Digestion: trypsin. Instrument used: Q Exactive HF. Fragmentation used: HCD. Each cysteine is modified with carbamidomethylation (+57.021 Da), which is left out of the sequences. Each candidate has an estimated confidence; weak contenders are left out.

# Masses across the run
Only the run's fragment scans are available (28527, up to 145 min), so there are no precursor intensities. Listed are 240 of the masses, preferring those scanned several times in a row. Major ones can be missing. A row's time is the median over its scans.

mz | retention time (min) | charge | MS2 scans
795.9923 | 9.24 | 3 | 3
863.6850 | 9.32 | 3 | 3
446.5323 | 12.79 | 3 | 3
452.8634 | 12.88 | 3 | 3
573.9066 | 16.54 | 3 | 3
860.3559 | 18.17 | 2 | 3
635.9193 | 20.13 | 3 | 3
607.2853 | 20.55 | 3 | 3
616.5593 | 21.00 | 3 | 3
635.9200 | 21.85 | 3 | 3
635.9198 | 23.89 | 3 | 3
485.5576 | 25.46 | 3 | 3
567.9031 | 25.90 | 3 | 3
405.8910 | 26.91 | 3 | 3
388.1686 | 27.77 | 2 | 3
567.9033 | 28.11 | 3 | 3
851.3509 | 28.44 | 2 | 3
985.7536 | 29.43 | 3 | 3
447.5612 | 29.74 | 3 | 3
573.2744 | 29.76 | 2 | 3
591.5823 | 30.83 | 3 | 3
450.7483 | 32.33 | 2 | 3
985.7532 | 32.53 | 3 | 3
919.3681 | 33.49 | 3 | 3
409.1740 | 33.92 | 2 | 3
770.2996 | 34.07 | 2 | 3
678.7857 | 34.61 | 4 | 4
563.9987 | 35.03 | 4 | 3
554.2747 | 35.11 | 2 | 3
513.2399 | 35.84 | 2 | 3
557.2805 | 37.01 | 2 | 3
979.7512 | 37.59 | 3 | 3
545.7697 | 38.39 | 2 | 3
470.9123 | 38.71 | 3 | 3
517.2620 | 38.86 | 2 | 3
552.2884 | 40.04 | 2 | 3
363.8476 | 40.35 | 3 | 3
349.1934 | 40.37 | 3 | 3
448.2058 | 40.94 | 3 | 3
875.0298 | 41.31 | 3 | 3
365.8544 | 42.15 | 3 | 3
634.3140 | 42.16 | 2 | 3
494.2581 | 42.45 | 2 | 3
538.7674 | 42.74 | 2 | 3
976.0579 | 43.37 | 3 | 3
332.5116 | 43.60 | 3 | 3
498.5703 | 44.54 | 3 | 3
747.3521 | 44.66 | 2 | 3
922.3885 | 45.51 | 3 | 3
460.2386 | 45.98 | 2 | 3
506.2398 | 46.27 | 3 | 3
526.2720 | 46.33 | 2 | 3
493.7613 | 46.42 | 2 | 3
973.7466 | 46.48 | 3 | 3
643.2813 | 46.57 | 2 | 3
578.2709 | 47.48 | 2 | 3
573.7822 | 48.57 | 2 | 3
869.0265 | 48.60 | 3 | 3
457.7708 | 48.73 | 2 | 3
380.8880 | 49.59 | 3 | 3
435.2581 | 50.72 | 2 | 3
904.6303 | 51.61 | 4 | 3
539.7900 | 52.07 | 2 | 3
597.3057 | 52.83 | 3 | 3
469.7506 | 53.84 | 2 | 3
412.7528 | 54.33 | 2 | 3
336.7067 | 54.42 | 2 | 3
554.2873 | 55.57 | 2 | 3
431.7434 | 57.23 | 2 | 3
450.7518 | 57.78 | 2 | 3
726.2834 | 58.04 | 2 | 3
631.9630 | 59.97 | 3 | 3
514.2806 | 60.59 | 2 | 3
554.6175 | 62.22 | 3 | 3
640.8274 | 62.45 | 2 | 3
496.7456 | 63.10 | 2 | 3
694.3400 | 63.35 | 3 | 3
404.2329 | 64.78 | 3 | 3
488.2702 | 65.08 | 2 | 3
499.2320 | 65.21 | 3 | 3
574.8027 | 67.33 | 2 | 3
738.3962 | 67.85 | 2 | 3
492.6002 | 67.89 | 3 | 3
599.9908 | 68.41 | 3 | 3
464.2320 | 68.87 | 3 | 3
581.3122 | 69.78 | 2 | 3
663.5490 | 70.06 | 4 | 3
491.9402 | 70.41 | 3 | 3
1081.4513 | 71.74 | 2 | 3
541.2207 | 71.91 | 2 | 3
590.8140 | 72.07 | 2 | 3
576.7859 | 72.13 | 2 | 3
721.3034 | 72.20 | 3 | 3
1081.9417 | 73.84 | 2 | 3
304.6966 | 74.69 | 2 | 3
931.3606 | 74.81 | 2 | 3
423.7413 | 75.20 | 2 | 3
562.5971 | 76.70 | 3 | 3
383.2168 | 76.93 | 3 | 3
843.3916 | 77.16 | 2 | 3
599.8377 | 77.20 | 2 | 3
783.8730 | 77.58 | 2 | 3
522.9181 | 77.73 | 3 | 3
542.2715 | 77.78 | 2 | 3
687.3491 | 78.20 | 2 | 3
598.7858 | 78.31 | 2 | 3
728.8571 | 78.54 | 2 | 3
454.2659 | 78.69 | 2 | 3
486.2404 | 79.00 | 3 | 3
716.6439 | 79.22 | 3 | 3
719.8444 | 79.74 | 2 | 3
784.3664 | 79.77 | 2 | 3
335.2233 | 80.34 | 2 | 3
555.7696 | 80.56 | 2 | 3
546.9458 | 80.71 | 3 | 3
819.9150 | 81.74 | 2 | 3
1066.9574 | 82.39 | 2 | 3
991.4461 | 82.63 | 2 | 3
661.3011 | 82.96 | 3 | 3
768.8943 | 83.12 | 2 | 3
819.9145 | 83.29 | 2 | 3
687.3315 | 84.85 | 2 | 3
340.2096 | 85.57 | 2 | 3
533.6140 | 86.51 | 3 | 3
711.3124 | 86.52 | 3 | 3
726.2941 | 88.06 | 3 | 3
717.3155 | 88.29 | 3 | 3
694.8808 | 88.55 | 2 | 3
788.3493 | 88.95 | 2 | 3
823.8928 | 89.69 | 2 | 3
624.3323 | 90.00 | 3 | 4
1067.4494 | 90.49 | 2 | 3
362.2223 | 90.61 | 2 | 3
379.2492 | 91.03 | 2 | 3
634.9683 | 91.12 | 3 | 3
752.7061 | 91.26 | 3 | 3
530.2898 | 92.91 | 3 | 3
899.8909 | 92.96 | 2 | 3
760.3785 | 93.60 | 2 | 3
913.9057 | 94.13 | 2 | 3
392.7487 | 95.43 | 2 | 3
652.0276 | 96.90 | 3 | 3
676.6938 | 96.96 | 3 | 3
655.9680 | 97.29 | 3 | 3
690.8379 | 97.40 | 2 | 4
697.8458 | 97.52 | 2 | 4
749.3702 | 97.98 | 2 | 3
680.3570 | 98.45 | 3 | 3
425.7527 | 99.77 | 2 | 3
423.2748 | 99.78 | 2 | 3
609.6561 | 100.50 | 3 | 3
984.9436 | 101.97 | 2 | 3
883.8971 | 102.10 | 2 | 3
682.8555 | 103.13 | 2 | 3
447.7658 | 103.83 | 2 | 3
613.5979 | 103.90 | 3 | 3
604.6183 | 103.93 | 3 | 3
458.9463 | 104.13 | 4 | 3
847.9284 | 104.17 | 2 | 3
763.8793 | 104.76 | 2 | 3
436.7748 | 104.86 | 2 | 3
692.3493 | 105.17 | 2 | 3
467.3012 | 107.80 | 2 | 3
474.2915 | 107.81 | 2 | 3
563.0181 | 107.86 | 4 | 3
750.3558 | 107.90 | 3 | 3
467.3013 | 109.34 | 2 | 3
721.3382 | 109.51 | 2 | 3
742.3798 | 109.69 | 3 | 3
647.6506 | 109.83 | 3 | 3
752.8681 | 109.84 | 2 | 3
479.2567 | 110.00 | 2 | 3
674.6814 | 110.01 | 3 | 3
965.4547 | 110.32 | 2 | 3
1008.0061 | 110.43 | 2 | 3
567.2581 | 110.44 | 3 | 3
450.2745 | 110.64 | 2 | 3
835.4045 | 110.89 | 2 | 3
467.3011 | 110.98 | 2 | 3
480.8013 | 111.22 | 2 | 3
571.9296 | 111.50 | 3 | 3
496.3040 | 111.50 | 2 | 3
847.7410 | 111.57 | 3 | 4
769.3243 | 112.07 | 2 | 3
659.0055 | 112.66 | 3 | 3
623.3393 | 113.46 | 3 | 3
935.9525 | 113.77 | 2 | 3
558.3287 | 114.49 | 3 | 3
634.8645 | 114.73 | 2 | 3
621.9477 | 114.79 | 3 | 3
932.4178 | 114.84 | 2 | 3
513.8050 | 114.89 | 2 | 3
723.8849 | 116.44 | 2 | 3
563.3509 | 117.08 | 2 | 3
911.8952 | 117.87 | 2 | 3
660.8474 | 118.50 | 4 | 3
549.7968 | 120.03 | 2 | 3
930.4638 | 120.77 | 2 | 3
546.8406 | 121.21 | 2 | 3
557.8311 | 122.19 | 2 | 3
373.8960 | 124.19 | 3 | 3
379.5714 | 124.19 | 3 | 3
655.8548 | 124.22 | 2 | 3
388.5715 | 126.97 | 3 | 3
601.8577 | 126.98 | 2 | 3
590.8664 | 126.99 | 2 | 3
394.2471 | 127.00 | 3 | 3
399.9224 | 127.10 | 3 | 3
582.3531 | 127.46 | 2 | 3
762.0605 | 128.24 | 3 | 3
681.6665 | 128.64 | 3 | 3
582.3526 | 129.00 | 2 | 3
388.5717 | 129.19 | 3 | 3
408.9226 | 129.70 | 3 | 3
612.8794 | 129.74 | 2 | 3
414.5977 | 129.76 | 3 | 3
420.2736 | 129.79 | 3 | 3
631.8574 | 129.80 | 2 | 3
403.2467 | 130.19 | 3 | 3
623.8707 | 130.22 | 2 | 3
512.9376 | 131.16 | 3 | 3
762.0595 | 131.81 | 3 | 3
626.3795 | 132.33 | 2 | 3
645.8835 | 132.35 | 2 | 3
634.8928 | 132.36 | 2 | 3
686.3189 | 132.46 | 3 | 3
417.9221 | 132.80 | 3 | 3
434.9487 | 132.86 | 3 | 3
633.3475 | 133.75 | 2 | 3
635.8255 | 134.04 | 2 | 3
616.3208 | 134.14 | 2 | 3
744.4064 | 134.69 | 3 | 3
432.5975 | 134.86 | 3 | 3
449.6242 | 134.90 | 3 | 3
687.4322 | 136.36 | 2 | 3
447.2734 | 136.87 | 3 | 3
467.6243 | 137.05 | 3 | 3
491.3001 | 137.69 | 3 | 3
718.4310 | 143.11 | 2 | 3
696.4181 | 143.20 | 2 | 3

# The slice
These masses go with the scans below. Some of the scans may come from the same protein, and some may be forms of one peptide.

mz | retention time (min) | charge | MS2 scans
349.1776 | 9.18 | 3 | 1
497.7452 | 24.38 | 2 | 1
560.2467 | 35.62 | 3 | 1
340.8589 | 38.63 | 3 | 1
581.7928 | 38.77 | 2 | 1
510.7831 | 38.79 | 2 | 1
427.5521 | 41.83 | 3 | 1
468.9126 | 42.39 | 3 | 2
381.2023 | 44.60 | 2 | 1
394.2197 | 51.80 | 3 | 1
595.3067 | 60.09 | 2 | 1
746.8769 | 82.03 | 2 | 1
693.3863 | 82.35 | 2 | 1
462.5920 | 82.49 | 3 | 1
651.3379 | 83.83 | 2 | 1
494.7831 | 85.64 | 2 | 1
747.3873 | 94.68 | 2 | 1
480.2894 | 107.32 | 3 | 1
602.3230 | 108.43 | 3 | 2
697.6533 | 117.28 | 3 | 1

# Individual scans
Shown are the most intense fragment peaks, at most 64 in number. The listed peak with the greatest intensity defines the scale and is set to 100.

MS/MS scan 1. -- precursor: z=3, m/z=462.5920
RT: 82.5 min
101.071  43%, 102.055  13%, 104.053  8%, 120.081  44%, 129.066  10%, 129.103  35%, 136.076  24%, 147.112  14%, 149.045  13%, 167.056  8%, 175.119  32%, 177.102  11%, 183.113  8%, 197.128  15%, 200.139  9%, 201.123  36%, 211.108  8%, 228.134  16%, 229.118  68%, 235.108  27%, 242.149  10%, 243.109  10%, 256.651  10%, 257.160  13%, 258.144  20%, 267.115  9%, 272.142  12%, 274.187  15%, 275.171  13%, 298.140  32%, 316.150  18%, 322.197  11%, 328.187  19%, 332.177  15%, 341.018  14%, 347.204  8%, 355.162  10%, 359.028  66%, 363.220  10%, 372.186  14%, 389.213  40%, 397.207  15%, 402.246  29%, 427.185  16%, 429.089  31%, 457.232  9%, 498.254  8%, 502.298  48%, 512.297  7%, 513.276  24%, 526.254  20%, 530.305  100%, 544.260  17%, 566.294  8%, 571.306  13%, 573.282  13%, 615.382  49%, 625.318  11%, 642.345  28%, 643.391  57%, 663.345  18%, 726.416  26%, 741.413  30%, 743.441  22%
Ions assigned: 147.11: y1 +K, 275.17: y2 +Q, 389.21: y3 +N, 502.30: y4 +L, 615.38: y5 +I, 743.44: y6 +Q, 229.12: b2 +VE, 328.19: b3 +V, 457.23: b4 +E, 544.26: b5 +S, 129.10: y1-H2O, 257.16: y2-H2O, 258.14: y2-NH3, 372.19: y3-NH3, 726.42: y6-NH3, 211.11: b2-H2O, 526.25: b5-H2O, 625.32: b6-H2O, 201.12: a2, 298.14: internal-VES-H2O, 316.15: internal-VES, 101.07: Q immonium, 102.06: E immonium
ID: VEVESVQILNQK
Assignment confidence: high, 99%

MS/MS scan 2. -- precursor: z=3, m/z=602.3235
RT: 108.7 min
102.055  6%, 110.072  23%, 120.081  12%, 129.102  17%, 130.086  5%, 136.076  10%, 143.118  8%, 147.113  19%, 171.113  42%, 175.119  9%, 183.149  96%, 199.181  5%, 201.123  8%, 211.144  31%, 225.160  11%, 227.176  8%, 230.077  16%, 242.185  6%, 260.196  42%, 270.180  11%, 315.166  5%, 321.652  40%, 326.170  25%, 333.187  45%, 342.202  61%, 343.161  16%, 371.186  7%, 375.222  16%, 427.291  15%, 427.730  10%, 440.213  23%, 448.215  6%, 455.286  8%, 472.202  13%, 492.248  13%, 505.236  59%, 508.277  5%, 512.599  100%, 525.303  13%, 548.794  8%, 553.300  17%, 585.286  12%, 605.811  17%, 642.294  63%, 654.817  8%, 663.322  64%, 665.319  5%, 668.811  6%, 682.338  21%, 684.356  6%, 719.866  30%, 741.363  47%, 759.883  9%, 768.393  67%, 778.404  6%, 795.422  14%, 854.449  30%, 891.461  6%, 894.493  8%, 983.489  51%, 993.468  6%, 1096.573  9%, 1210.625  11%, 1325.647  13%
Ions assigned: 175.12: y1 +R, 333.19: y3 +TG, 448.22: y4 +D, 505.24: y5 +G, 642.29: y6 +H, 321.65: y6++, 741.36: y7 +V, 371.19: y7++, 854.45: y8 +I, 427.73: y8++, 983.49: y9 +E, 492.25: y9++, 1325.65: y12 +ENV, 663.32: y12++, 719.87: y13++ +I, 768.39: y14++ +P, 512.60: y14+++, 171.11: b2 +LG, 270.18: b3 +V, 654.82: y12-NH3++, 759.88: y14-NH3++, 778.40: b15-H2O++, 143.12: a2, 242.19: a3, 183.15: internal-PI-CO, 211.14: internal-PI, 342.20: internal-VEI, 343.16: internal-ENV, 472.20: internal-ENVE, 553.30: internal-PIENV, 682.34: internal-PIENVE, 102.06: E immonium, 110.07: H immonium
ID: LGVPIENVEIVHGDTGR
Assignment confidence: high, 99%

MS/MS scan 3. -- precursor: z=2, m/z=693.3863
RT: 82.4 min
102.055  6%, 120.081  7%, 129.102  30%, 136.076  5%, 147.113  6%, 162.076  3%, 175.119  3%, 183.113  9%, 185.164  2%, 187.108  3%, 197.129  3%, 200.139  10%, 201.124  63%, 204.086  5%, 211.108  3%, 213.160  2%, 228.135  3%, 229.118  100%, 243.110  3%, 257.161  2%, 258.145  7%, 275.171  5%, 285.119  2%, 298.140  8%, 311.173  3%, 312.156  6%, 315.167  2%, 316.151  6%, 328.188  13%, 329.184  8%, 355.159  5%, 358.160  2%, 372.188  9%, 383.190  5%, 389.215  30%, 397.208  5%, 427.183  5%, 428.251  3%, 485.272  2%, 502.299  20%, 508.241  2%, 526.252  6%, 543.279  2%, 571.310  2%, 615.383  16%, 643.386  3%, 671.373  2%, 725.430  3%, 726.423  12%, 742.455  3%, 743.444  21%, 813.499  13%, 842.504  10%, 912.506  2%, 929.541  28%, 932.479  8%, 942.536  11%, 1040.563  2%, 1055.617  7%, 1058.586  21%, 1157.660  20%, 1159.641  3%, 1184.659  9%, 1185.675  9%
Same neutral mass as scan 1, at another charge and at about the same time. Recurring here: scan 1's b2, b3, y1, y2, y3, y4, y5 and y6.
Ions assigned: 147.11: y1 +K, 275.17: y2 +Q, 389.22: y3 +N, 502.30: y4 +L, 615.38: y5 +I, 743.44: y6 +Q, 842.50: y7 +V, 929.54: y8 +S, 1058.59: y9 +E, 1157.66: y10 +V, 229.12: b2 +VE, 328.19: b3 +V, 129.10: y1-H2O, 257.16: y2-H2O, 258.15: y2-NH3, 372.19: y3-NH3, 485.27: y4-NH3, 211.11: b2-H2O, 526.25: b5-H2O, 201.12: a2, 187.11: internal-SV, 200.14: internal-VQ-CO, 228.14: internal-VQ, 243.11: internal-NQ, 298.14: internal-VES-H2O, 315.17: internal-SVQ, 316.15: internal-VES, 358.16: internal-EVE, 428.25: internal-SVQI, 102.06: E immonium
ID: VEVESVQILNQK
Assignment confidence: high, 99%

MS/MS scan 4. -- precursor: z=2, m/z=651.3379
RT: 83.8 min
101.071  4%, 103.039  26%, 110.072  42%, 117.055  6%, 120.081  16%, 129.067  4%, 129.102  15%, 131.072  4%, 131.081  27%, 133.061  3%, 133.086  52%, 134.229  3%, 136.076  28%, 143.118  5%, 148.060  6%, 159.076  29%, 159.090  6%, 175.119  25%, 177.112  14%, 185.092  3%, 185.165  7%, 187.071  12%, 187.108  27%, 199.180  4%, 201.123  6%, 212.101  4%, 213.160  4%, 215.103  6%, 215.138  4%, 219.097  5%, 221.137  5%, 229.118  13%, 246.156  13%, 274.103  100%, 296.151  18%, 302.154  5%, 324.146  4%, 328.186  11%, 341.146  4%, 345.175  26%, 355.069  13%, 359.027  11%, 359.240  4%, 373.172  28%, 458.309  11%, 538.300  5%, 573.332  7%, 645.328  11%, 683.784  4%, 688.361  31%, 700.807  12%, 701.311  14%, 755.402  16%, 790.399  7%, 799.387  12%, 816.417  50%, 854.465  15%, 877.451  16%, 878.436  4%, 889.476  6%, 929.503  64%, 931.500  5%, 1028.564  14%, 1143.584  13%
Ions assigned: 175.12: y1 +R, 246.16: y2 +A, 359.24: y3 +L, 458.31: y4 +V, 573.33: y5 +D, 688.36: y6 +D, 816.42: y7 +Q, 929.50: y8 +L, 1028.56: y9 +V, 159.08: b2 +SA, 274.10: b3 +D, 373.17: b4 +V, 799.39: y7-NH3, 131.08: a2, 345.18: a4, 185.17: internal-VL-CO, 187.07: internal-AD, 187.11: internal-DV-CO, 213.16: internal-VL, 215.10: internal-DV, 328.19: internal-DVL, 101.07: Q immonium
ID: SADVLQDDVLAR
Assignment confidence: high, 99%

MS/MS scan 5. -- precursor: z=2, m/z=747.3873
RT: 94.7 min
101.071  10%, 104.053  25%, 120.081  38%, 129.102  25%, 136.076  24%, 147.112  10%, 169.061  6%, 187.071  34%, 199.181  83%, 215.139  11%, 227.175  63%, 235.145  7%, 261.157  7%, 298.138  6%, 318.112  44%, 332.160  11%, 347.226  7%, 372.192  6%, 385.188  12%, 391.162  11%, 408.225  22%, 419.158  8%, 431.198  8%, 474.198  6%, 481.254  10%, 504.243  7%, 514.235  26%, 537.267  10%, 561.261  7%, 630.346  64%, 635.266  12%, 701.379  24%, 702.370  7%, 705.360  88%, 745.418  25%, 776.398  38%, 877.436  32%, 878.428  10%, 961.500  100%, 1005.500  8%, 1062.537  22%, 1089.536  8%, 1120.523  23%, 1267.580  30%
Ions assigned: 147.11: y1 +K, 261.16: y2 +N, 408.23: y3 +F, 537.27: y4 +E, 705.36: y6 +PA, 776.40: y7 +A, 877.44: y8 +T, 1005.50: y9 +Q, 1120.52: y10 +D, 1267.58: y11 +F, 227.18: b2 +II, 129.10: y1-H2O, 199.18: a2, 298.14: internal-PAE, 391.16: internal-FDQ, 504.24: internal-IFDQ, 101.07: Q immonium, 120.08: F immonium
ID: IIFDQTAPAEFNK
Assignment confidence: high, 99%

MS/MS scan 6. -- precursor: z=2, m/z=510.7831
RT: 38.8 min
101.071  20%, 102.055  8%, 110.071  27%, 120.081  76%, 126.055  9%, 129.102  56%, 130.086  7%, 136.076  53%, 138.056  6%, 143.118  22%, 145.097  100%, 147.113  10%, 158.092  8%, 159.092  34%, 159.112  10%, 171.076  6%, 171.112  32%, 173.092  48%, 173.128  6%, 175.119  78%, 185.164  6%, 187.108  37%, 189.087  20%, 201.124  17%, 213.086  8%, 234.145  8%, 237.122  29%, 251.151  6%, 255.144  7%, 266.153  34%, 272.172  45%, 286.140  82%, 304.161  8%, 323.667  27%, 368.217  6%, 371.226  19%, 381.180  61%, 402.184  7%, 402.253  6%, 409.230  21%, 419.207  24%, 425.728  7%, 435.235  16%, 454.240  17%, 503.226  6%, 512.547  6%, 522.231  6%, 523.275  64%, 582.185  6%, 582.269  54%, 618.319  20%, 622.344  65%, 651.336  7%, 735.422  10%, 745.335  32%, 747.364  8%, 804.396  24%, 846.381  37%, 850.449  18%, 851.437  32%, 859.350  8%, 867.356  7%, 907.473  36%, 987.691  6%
Ions assigned: 175.12: y1 +R, 272.17: y2 +P, 409.23: y3 +H, 523.28: y4 +N, 622.34: y5 +V, 735.42: y6 +L, 368.22: y6++, 850.45: y7 +D, 425.73: y7++, 907.47: y8 +G, 454.24: y8++, 171.11: b2 +LG, 286.14: b3 +D, 158.09: y1-NH3, 255.14: y2-NH3, 143.12: a2, 110.07: H immonium
ID: LGDLVNHPR
Assignment confidence: high, 99%

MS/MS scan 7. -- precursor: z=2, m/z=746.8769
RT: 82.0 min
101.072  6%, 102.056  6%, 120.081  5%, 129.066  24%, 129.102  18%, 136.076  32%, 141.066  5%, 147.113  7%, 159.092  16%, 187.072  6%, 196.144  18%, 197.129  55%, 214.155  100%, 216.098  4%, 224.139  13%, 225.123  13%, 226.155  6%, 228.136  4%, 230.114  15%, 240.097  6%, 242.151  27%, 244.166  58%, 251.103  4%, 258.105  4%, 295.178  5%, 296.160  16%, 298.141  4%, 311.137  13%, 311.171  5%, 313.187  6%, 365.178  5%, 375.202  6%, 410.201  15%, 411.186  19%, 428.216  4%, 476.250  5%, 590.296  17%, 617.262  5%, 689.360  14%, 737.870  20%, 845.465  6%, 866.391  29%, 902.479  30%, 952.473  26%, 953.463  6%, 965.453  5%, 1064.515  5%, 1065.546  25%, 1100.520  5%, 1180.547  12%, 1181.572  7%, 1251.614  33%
Ions assigned: 147.11: y1 +K, 244.17: y2 +P, 375.20: y3 +M, 476.25: y4 +T, 590.30: y5 +N, 689.36: y6 +V, 845.47: y8 +GV, 902.48: y9 +G, 1065.55: y10 +Y, 1180.55: y11 +D, 1251.61: y12 +A, 242.15: b2 +QI, 313.19: b3 +A, 428.22: b4 +D, 129.10: y1-H2O, 226.16: y2-H2O, 224.14: b2-H2O, 225.12: b2-NH3, 295.18: b3-H2O, 296.16: b3-NH3, 410.20: b4-H2O, 411.19: b4-NH3, 1100.52: b11-H2O, 101.07: a1, 214.16: a2, 737.87: parent-H2O++, 187.07: internal-AD, 216.10: internal-NT, 136.08: Y immonium
ID: QIADYGGVVNTMPK
Assignment confidence: high, 99%

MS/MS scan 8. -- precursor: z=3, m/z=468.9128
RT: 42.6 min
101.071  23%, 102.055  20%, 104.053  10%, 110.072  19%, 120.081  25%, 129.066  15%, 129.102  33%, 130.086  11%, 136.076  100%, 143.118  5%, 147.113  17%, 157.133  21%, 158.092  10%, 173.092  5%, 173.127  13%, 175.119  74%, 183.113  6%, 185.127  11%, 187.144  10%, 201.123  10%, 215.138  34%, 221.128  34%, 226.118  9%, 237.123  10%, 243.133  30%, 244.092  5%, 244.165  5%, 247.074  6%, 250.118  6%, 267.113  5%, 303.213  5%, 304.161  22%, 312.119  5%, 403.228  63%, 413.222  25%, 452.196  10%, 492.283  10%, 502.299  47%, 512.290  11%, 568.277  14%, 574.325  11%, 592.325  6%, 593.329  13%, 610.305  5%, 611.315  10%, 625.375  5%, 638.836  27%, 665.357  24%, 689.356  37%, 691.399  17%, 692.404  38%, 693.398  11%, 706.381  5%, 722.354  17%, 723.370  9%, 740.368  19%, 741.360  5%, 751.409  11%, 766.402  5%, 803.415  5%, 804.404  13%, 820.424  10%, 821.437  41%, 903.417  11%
Ions assigned: 175.12: y1 +R, 304.16: y2 +E, 403.23: y3 +V, 502.30: y4 +V, 665.36: y5 +Y, 766.40: y6 +T, 638.84: y11++, 129.07: b2 +GA, 568.28: b6, 740.37: b8 +AT, 820.42: y7-NH3, 722.35: b8-H2O, 101.07: a2, 158.09: a3, 173.09: internal-AT, 102.06: E immonium, 136.08: Y immonium
ID: GAGRPEATYVVER
Assignment confidence: high, 99%

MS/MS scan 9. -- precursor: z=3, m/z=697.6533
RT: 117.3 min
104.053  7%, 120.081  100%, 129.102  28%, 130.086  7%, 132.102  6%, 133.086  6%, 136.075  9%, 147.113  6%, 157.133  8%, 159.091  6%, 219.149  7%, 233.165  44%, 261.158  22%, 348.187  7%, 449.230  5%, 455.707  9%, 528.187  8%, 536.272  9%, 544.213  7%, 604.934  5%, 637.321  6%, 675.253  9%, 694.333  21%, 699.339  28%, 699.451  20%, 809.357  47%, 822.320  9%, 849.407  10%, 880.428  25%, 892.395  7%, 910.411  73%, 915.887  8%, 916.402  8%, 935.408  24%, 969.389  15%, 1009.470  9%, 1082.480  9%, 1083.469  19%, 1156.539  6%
Ions assigned: 147.11: y1 +K, 348.19: y3 +SN, 449.23: y4 +T, 536.27: y5 +S, 637.32: y6 +T, 694.33: y7 +G, 809.36: y8 +N[Deamidated], 910.41: y9 +T, 455.71: y9++, 1009.47: y10 +V, 1156.54: y11 +F, 261.16: b2 +IF, 935.41: b8, 1082.48: b9 +F, 915.89: b17++, 129.10: y1-H2O, 130.09: y1-NH3, 892.40: y9-H2O, 233.17: a2, 104.05: M immonium, 120.08: F immonium
ID: IFGSDHMFFVTN[Deamidated]GTSTSNK
Assignment confidence: high, 99%

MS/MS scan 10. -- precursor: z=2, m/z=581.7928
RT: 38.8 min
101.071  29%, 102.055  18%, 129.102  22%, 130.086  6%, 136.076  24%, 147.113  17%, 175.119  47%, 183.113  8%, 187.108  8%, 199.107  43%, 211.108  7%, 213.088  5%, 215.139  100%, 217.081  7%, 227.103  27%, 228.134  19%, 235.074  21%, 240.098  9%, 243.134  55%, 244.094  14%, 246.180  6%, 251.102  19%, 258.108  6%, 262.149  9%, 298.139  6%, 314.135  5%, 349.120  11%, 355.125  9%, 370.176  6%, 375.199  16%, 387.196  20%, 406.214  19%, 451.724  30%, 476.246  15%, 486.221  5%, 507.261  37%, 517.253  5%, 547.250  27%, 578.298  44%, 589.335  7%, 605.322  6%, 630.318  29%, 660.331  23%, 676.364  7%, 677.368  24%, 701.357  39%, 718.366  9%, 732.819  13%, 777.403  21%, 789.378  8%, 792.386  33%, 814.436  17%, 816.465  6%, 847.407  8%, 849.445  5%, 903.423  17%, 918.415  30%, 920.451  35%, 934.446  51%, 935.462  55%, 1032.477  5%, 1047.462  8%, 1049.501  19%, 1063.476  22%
Ions assigned: 147.11: y1 +K, 246.18: y2 +V, 406.21: y3 +C, 507.26: y4 +T, 578.30: y5 +A, 677.37: y6 +V, 792.39: y7 +D, 920.45: y8 +Q, 1049.50: y9 +E, 243.13: b2 +LE, 486.22: b4 +QD, 129.10: y1-H2O, 130.09: y1-NH3, 660.33: y6-NH3, 903.42: y8-NH3, 451.72: y8-H2O++, 1032.48: y9-NH3, 215.14: a2, 101.07: Q immonium, 102.06: E immonium
ID: LEQDVATCVK
Assignment confidence: high, 99%
Likely co-fragmented peptide: M[Oxidation]SNLASGVPDR (2+), giving 175.12: y1, 235.07: b2, 349.12: b3, 387.20: y3, 630.32: y6, 701.36: y7

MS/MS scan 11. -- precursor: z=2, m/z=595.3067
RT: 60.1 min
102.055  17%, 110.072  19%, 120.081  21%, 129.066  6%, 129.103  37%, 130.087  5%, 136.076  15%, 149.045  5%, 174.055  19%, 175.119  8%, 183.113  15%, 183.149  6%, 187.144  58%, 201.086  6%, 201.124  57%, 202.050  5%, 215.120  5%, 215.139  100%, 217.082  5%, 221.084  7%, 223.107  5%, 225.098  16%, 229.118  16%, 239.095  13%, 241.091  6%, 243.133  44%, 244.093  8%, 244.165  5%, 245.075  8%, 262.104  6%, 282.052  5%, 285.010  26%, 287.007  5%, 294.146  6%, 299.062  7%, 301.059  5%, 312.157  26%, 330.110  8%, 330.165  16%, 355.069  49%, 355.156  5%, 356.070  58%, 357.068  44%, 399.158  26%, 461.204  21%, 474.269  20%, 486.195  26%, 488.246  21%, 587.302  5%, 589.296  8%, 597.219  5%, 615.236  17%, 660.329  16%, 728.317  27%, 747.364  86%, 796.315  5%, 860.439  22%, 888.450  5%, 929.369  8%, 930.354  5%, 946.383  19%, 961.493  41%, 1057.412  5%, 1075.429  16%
Ions assigned: 175.12: y1 +R, 474.27: y4 +EGI, 589.30: y5 +D, 660.33: y6 +A, 747.36: y7 +S, 860.44: y8 +L, 961.49: y9 +T, 229.12: b2 +EV, 330.17: b3 +T, 312.16: b3-H2O, 102.06: a1, 201.12: a2
ID: EVTLSADEGIR
Assignment confidence: high, 99%

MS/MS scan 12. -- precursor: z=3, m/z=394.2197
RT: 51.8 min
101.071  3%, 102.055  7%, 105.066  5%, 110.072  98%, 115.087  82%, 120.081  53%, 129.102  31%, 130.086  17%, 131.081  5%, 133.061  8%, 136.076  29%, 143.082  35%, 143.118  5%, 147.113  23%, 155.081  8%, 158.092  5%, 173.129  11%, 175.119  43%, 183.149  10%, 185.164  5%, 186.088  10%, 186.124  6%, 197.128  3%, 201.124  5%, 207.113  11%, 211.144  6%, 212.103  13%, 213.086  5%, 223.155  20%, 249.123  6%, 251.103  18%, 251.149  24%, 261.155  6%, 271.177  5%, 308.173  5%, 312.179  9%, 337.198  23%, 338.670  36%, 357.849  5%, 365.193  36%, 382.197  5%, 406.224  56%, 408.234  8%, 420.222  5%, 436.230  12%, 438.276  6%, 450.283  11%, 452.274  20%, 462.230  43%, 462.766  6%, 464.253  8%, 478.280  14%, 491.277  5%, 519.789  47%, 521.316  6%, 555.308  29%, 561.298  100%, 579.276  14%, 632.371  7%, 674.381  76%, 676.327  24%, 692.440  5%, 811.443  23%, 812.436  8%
Ions assigned: 175.12: y1 +R, 462.23: y4 +GTE, 561.30: y5 +V, 674.38: y6 +I, 811.44: y7 +H, 406.22: y7++, 462.77: y8++ +L, 491.28: y9++ +G, 519.79: y10++ +G, 555.31: y11++ +A, 143.08: b2 +AA, 158.09: y1-NH3, 115.09: a2, 186.09: internal-AGG, 223.16: internal-LH-CO, 251.15: internal-LH, 308.17: internal-GLH, 365.19: internal-GGLH, 102.06: E immonium, 110.07: H immonium
ID: AAGGLHIVGTER
Assignment confidence: high, 99%

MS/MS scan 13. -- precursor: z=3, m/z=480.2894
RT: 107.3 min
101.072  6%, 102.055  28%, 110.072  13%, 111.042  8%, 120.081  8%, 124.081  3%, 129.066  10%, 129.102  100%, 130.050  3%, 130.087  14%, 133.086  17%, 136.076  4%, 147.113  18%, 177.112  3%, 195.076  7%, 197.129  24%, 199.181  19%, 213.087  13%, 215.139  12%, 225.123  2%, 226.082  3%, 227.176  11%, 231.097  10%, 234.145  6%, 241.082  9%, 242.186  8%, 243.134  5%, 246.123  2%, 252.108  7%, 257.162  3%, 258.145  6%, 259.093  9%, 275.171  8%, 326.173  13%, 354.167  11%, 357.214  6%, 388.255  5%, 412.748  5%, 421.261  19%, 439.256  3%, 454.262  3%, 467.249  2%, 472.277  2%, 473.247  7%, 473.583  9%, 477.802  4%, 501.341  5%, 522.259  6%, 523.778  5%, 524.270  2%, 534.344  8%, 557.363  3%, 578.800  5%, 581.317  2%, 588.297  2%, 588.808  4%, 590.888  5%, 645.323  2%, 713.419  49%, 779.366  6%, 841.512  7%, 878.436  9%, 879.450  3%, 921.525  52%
Ions assigned: 147.11: y1 +K, 275.17: y2 +Q, 388.26: y3 +L, 501.34: y4 +I, 713.42: y6 +PD, 357.21: y6++, 841.51: y7 +K, 421.26: y7++, 477.80: y8++ +I, 534.34: y9++ +L, 590.89: y10++ +L, 259.09: b2 +EE, 129.10: y1-H2O, 130.09: y1-NH3, 257.16: y2-H2O, 258.15: y2-NH3, 412.75: y7-NH3++, 241.08: b2-H2O, 354.17: b3-H2O, 467.25: b4-H2O, 102.06: a1, 231.10: a2, 326.17: internal-PDI, 439.26: internal-PDIL, 101.07: Q immonium
ID: EELLIKPDILQK
Assignment confidence: high, 99%

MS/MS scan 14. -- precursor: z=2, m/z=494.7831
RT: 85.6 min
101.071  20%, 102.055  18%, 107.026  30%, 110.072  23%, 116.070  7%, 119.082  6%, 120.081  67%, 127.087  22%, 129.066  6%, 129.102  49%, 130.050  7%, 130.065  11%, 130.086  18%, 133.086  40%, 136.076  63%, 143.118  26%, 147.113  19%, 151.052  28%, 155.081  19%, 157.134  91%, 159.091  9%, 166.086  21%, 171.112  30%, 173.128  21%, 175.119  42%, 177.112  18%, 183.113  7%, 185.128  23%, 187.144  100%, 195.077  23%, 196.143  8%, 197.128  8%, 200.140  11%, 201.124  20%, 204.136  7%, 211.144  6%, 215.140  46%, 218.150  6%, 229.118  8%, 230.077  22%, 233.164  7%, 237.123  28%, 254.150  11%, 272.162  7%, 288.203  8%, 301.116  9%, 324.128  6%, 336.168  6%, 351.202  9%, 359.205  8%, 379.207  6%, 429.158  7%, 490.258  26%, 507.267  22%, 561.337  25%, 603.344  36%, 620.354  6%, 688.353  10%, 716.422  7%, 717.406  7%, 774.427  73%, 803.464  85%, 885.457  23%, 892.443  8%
Ions assigned: 175.12: y1 +R, 379.21: y3 +GF, 507.27: y4 +Q, 620.35: y5 +L, 717.41: y6 +P, 359.21: y6++, 774.43: y7 +G, 215.14: b2 +TI, 272.16: b3 +G, 197.13: b2-H2O, 254.15: b3-H2O, 351.20: b4-H2O, 187.14: a2, 101.07: Q immonium, 120.08: F immonium
ID: TIGPLQGFR
Assignment confidence: high, 99%

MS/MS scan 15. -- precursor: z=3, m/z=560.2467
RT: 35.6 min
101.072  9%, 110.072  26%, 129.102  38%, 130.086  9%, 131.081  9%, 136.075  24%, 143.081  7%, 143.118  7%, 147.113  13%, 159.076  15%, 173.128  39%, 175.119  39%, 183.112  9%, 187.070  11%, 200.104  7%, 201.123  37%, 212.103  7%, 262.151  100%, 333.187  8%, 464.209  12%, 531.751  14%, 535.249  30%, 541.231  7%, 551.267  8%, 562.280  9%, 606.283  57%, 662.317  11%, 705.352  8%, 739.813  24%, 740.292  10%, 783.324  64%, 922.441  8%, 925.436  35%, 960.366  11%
Ions assigned: 175.12: y1 +R, 262.15: y2 +S, 464.21: y4 +SD, 535.25: y5 +A, 606.28: y6 +A, 705.35: y7 +V, 925.44: y9 +GY, 531.75: y10++ +H, 739.81: y14++, 783.32: y15++ +S, 201.12: b2 +LS, 183.11: b2-H2O, 173.13: a2, 131.08: internal-AS-CO, 143.08: internal-AA, 159.08: internal-AS, 187.07: internal-DA, 110.07: H immonium, 136.08: Y immonium
ID: LSDDADHGYVAASDSR
Assignment confidence: high, 99%

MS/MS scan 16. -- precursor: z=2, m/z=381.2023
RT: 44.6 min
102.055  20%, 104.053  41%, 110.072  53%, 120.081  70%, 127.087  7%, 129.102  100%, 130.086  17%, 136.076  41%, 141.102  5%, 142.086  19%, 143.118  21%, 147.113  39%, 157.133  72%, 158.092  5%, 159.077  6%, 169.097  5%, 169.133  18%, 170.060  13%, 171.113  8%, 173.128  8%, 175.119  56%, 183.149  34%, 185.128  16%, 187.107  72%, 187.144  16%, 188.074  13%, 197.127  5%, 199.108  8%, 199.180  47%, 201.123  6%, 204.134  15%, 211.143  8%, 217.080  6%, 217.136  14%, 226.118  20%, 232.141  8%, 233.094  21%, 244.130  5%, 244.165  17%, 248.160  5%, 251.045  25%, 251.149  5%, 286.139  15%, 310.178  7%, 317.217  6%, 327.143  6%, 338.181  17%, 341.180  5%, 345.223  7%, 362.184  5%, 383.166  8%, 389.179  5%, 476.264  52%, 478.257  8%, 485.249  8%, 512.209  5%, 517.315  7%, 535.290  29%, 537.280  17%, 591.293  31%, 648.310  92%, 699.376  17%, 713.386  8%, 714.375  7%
Ions assigned: 175.12: y1 +R, 232.14: y2 +G, 345.22: y3 +I, 476.26: y4 +M, 591.29: y5 +D, 648.31: y6 +G, 171.11: b2 +LG, 286.14: b3 +D, 158.09: y1-NH3, 143.12: a2, 104.05: M immonium
ID: LGDMIGR
Assignment confidence: high, 99%

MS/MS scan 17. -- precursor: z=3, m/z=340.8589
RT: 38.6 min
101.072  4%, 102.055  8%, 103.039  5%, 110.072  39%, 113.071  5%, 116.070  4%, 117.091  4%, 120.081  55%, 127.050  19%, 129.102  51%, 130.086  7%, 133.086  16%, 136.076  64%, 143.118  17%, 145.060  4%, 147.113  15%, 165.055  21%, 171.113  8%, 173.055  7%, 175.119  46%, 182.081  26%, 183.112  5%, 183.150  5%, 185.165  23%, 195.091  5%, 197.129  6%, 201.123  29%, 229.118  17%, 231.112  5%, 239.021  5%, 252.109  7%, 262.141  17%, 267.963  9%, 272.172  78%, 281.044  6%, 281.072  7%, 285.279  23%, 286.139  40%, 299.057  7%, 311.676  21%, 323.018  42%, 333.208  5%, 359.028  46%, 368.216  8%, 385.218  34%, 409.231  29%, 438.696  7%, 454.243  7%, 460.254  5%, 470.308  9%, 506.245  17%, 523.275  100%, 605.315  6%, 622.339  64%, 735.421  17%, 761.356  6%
The same neutral mass as scan 6, at another charge and at about the same time. Recurring here: scan 6's y1, y2, y3, y4, y5, y6, y6++ and y8++.
Ions assigned: 175.12: y1 +R, 272.17: y2 +P, 409.23: y3 +H, 523.28: y4 +N, 262.14: y4++, 622.34: y5 +V, 311.68: y5++, 735.42: y6 +L, 368.22: y6++, 454.24: y8++ +GD, 171.11: b2 +LG, 286.14: b3 +D, 506.25: y4-NH3, 605.32: y5-NH3, 143.12: a2, 145.06: internal-GD-CO, 173.06: internal-GD, 201.12: internal-DL-CO, 229.12: internal-DL, 252.11: internal-NH, 110.07: H immonium
ID: LGDLVNHPR
Assignment confidence: high, 99%

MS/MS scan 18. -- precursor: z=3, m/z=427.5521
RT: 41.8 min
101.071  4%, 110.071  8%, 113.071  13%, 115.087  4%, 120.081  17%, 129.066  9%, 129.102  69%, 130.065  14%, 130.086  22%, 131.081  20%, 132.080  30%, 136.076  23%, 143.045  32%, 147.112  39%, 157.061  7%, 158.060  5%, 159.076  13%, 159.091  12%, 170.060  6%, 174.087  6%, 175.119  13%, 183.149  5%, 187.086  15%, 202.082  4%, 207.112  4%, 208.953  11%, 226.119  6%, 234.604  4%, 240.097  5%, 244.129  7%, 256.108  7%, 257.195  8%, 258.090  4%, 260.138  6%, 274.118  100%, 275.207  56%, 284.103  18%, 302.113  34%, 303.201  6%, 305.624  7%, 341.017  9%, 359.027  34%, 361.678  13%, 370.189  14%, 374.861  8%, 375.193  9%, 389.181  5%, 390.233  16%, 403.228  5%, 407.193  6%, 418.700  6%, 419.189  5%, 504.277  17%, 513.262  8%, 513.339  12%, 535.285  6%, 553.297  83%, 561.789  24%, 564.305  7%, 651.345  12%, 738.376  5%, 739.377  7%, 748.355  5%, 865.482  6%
Ions assigned: 147.11: y1 +K, 303.20: y3 +GV, 513.34: y5 +PL, 865.48: y8 +THN, 513.26: y9++ +C, 561.79: y10++ +P, 374.86: y10+++, 159.08: b2 +GT, 129.10: y1-H2O, 130.09: y1-NH3, 131.08: a2, 110.07: H immonium, 375.19: y10+++ isotope
ID: GTPCTHNPLGVK
Assignment confidence: high, 99%

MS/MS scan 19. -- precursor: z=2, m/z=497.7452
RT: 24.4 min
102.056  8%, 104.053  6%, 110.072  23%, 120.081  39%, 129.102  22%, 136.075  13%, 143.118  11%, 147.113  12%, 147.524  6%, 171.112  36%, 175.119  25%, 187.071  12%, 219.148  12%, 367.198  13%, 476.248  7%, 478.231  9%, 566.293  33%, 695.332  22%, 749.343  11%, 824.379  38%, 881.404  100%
Ions assigned: 147.11: y1 +K, 367.20: y3 +GY, 566.29: y5 +AQ, 695.33: y6 +E, 824.38: y7 +E, 881.40: y8 +G, 171.11: b2 +LG, 129.10: y1-H2O, 478.23: y4-NH3, 143.12: a2, 187.07: internal-GE, 102.06: E immonium, 136.08: Y immonium
ID: LGEEAQGYK
Assignment confidence: high, 99%

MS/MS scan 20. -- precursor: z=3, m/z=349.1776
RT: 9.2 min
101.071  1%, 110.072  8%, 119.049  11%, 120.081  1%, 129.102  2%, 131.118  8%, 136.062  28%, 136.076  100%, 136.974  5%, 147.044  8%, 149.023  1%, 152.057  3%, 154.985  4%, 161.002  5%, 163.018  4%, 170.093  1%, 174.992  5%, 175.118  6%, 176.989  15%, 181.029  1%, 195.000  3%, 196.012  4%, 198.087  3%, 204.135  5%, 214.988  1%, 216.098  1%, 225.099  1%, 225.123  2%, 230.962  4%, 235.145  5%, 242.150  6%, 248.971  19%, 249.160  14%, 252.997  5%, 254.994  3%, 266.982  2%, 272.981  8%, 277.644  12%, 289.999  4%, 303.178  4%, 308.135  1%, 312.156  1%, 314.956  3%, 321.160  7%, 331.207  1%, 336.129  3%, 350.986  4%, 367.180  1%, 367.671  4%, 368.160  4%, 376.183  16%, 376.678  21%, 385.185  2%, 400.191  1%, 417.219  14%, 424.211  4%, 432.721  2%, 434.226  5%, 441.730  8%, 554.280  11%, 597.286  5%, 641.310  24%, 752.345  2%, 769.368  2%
Ions assigned: 175.12: y1 +R, 303.18: y2 +Q, 417.22: y3 +N, 554.28: y4 +H, 277.64: y4++, 641.31: y5 +S, 321.16: y5++, 769.37: y6 +Q, 385.19: y6++, 441.73: y7++ +L, 400.19: y3-NH3, 312.16: y5-H2O++, 752.35: y6-NH3, 376.18: y6-H2O++, 376.68: y6-NH3++, 432.72: y7-H2O++, 249.16: a2, 198.09: internal-QS-H2O, 216.10: internal-QS, 225.10: internal-SH, 242.15: internal-LQ, 101.07: Q immonium, 110.07: H immonium, 136.08: Y immonium
ID: YLQSHNQR
Assignment confidence: high, 99%

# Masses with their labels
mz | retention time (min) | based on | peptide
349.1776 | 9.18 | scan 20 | YLQSHNQR
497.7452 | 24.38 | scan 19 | LGEEAQGYK
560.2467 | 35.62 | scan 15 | LSDDADHGYVAASDSR
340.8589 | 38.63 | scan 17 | LGDLVNHPR
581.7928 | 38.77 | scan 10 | LEQDVATCVK
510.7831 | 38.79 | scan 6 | LGDLVNHPR
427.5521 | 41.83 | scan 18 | GTPCTHNPLGVK
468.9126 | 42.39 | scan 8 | GAGRPEATYVVER
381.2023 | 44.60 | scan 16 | LGDMIGR
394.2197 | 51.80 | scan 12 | AAGGLHIVGTER
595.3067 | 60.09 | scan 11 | EVTLSADEGIR
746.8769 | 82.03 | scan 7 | QIADYGGVVNTMPK
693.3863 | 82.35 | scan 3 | VEVESVQILNQK
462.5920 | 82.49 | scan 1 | VEVESVQILNQK
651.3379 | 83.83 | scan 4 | SADVLQDDVLAR
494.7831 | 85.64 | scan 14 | TIGPLQGFR
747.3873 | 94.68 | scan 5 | IIFDQTAPAEFNK
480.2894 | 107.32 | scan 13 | EELLIKPDILQK
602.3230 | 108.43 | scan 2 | LGVPIENVEIVHGDTGR
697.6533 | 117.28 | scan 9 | IFGSDHMFFVTN[Deamidated]GTSTSNK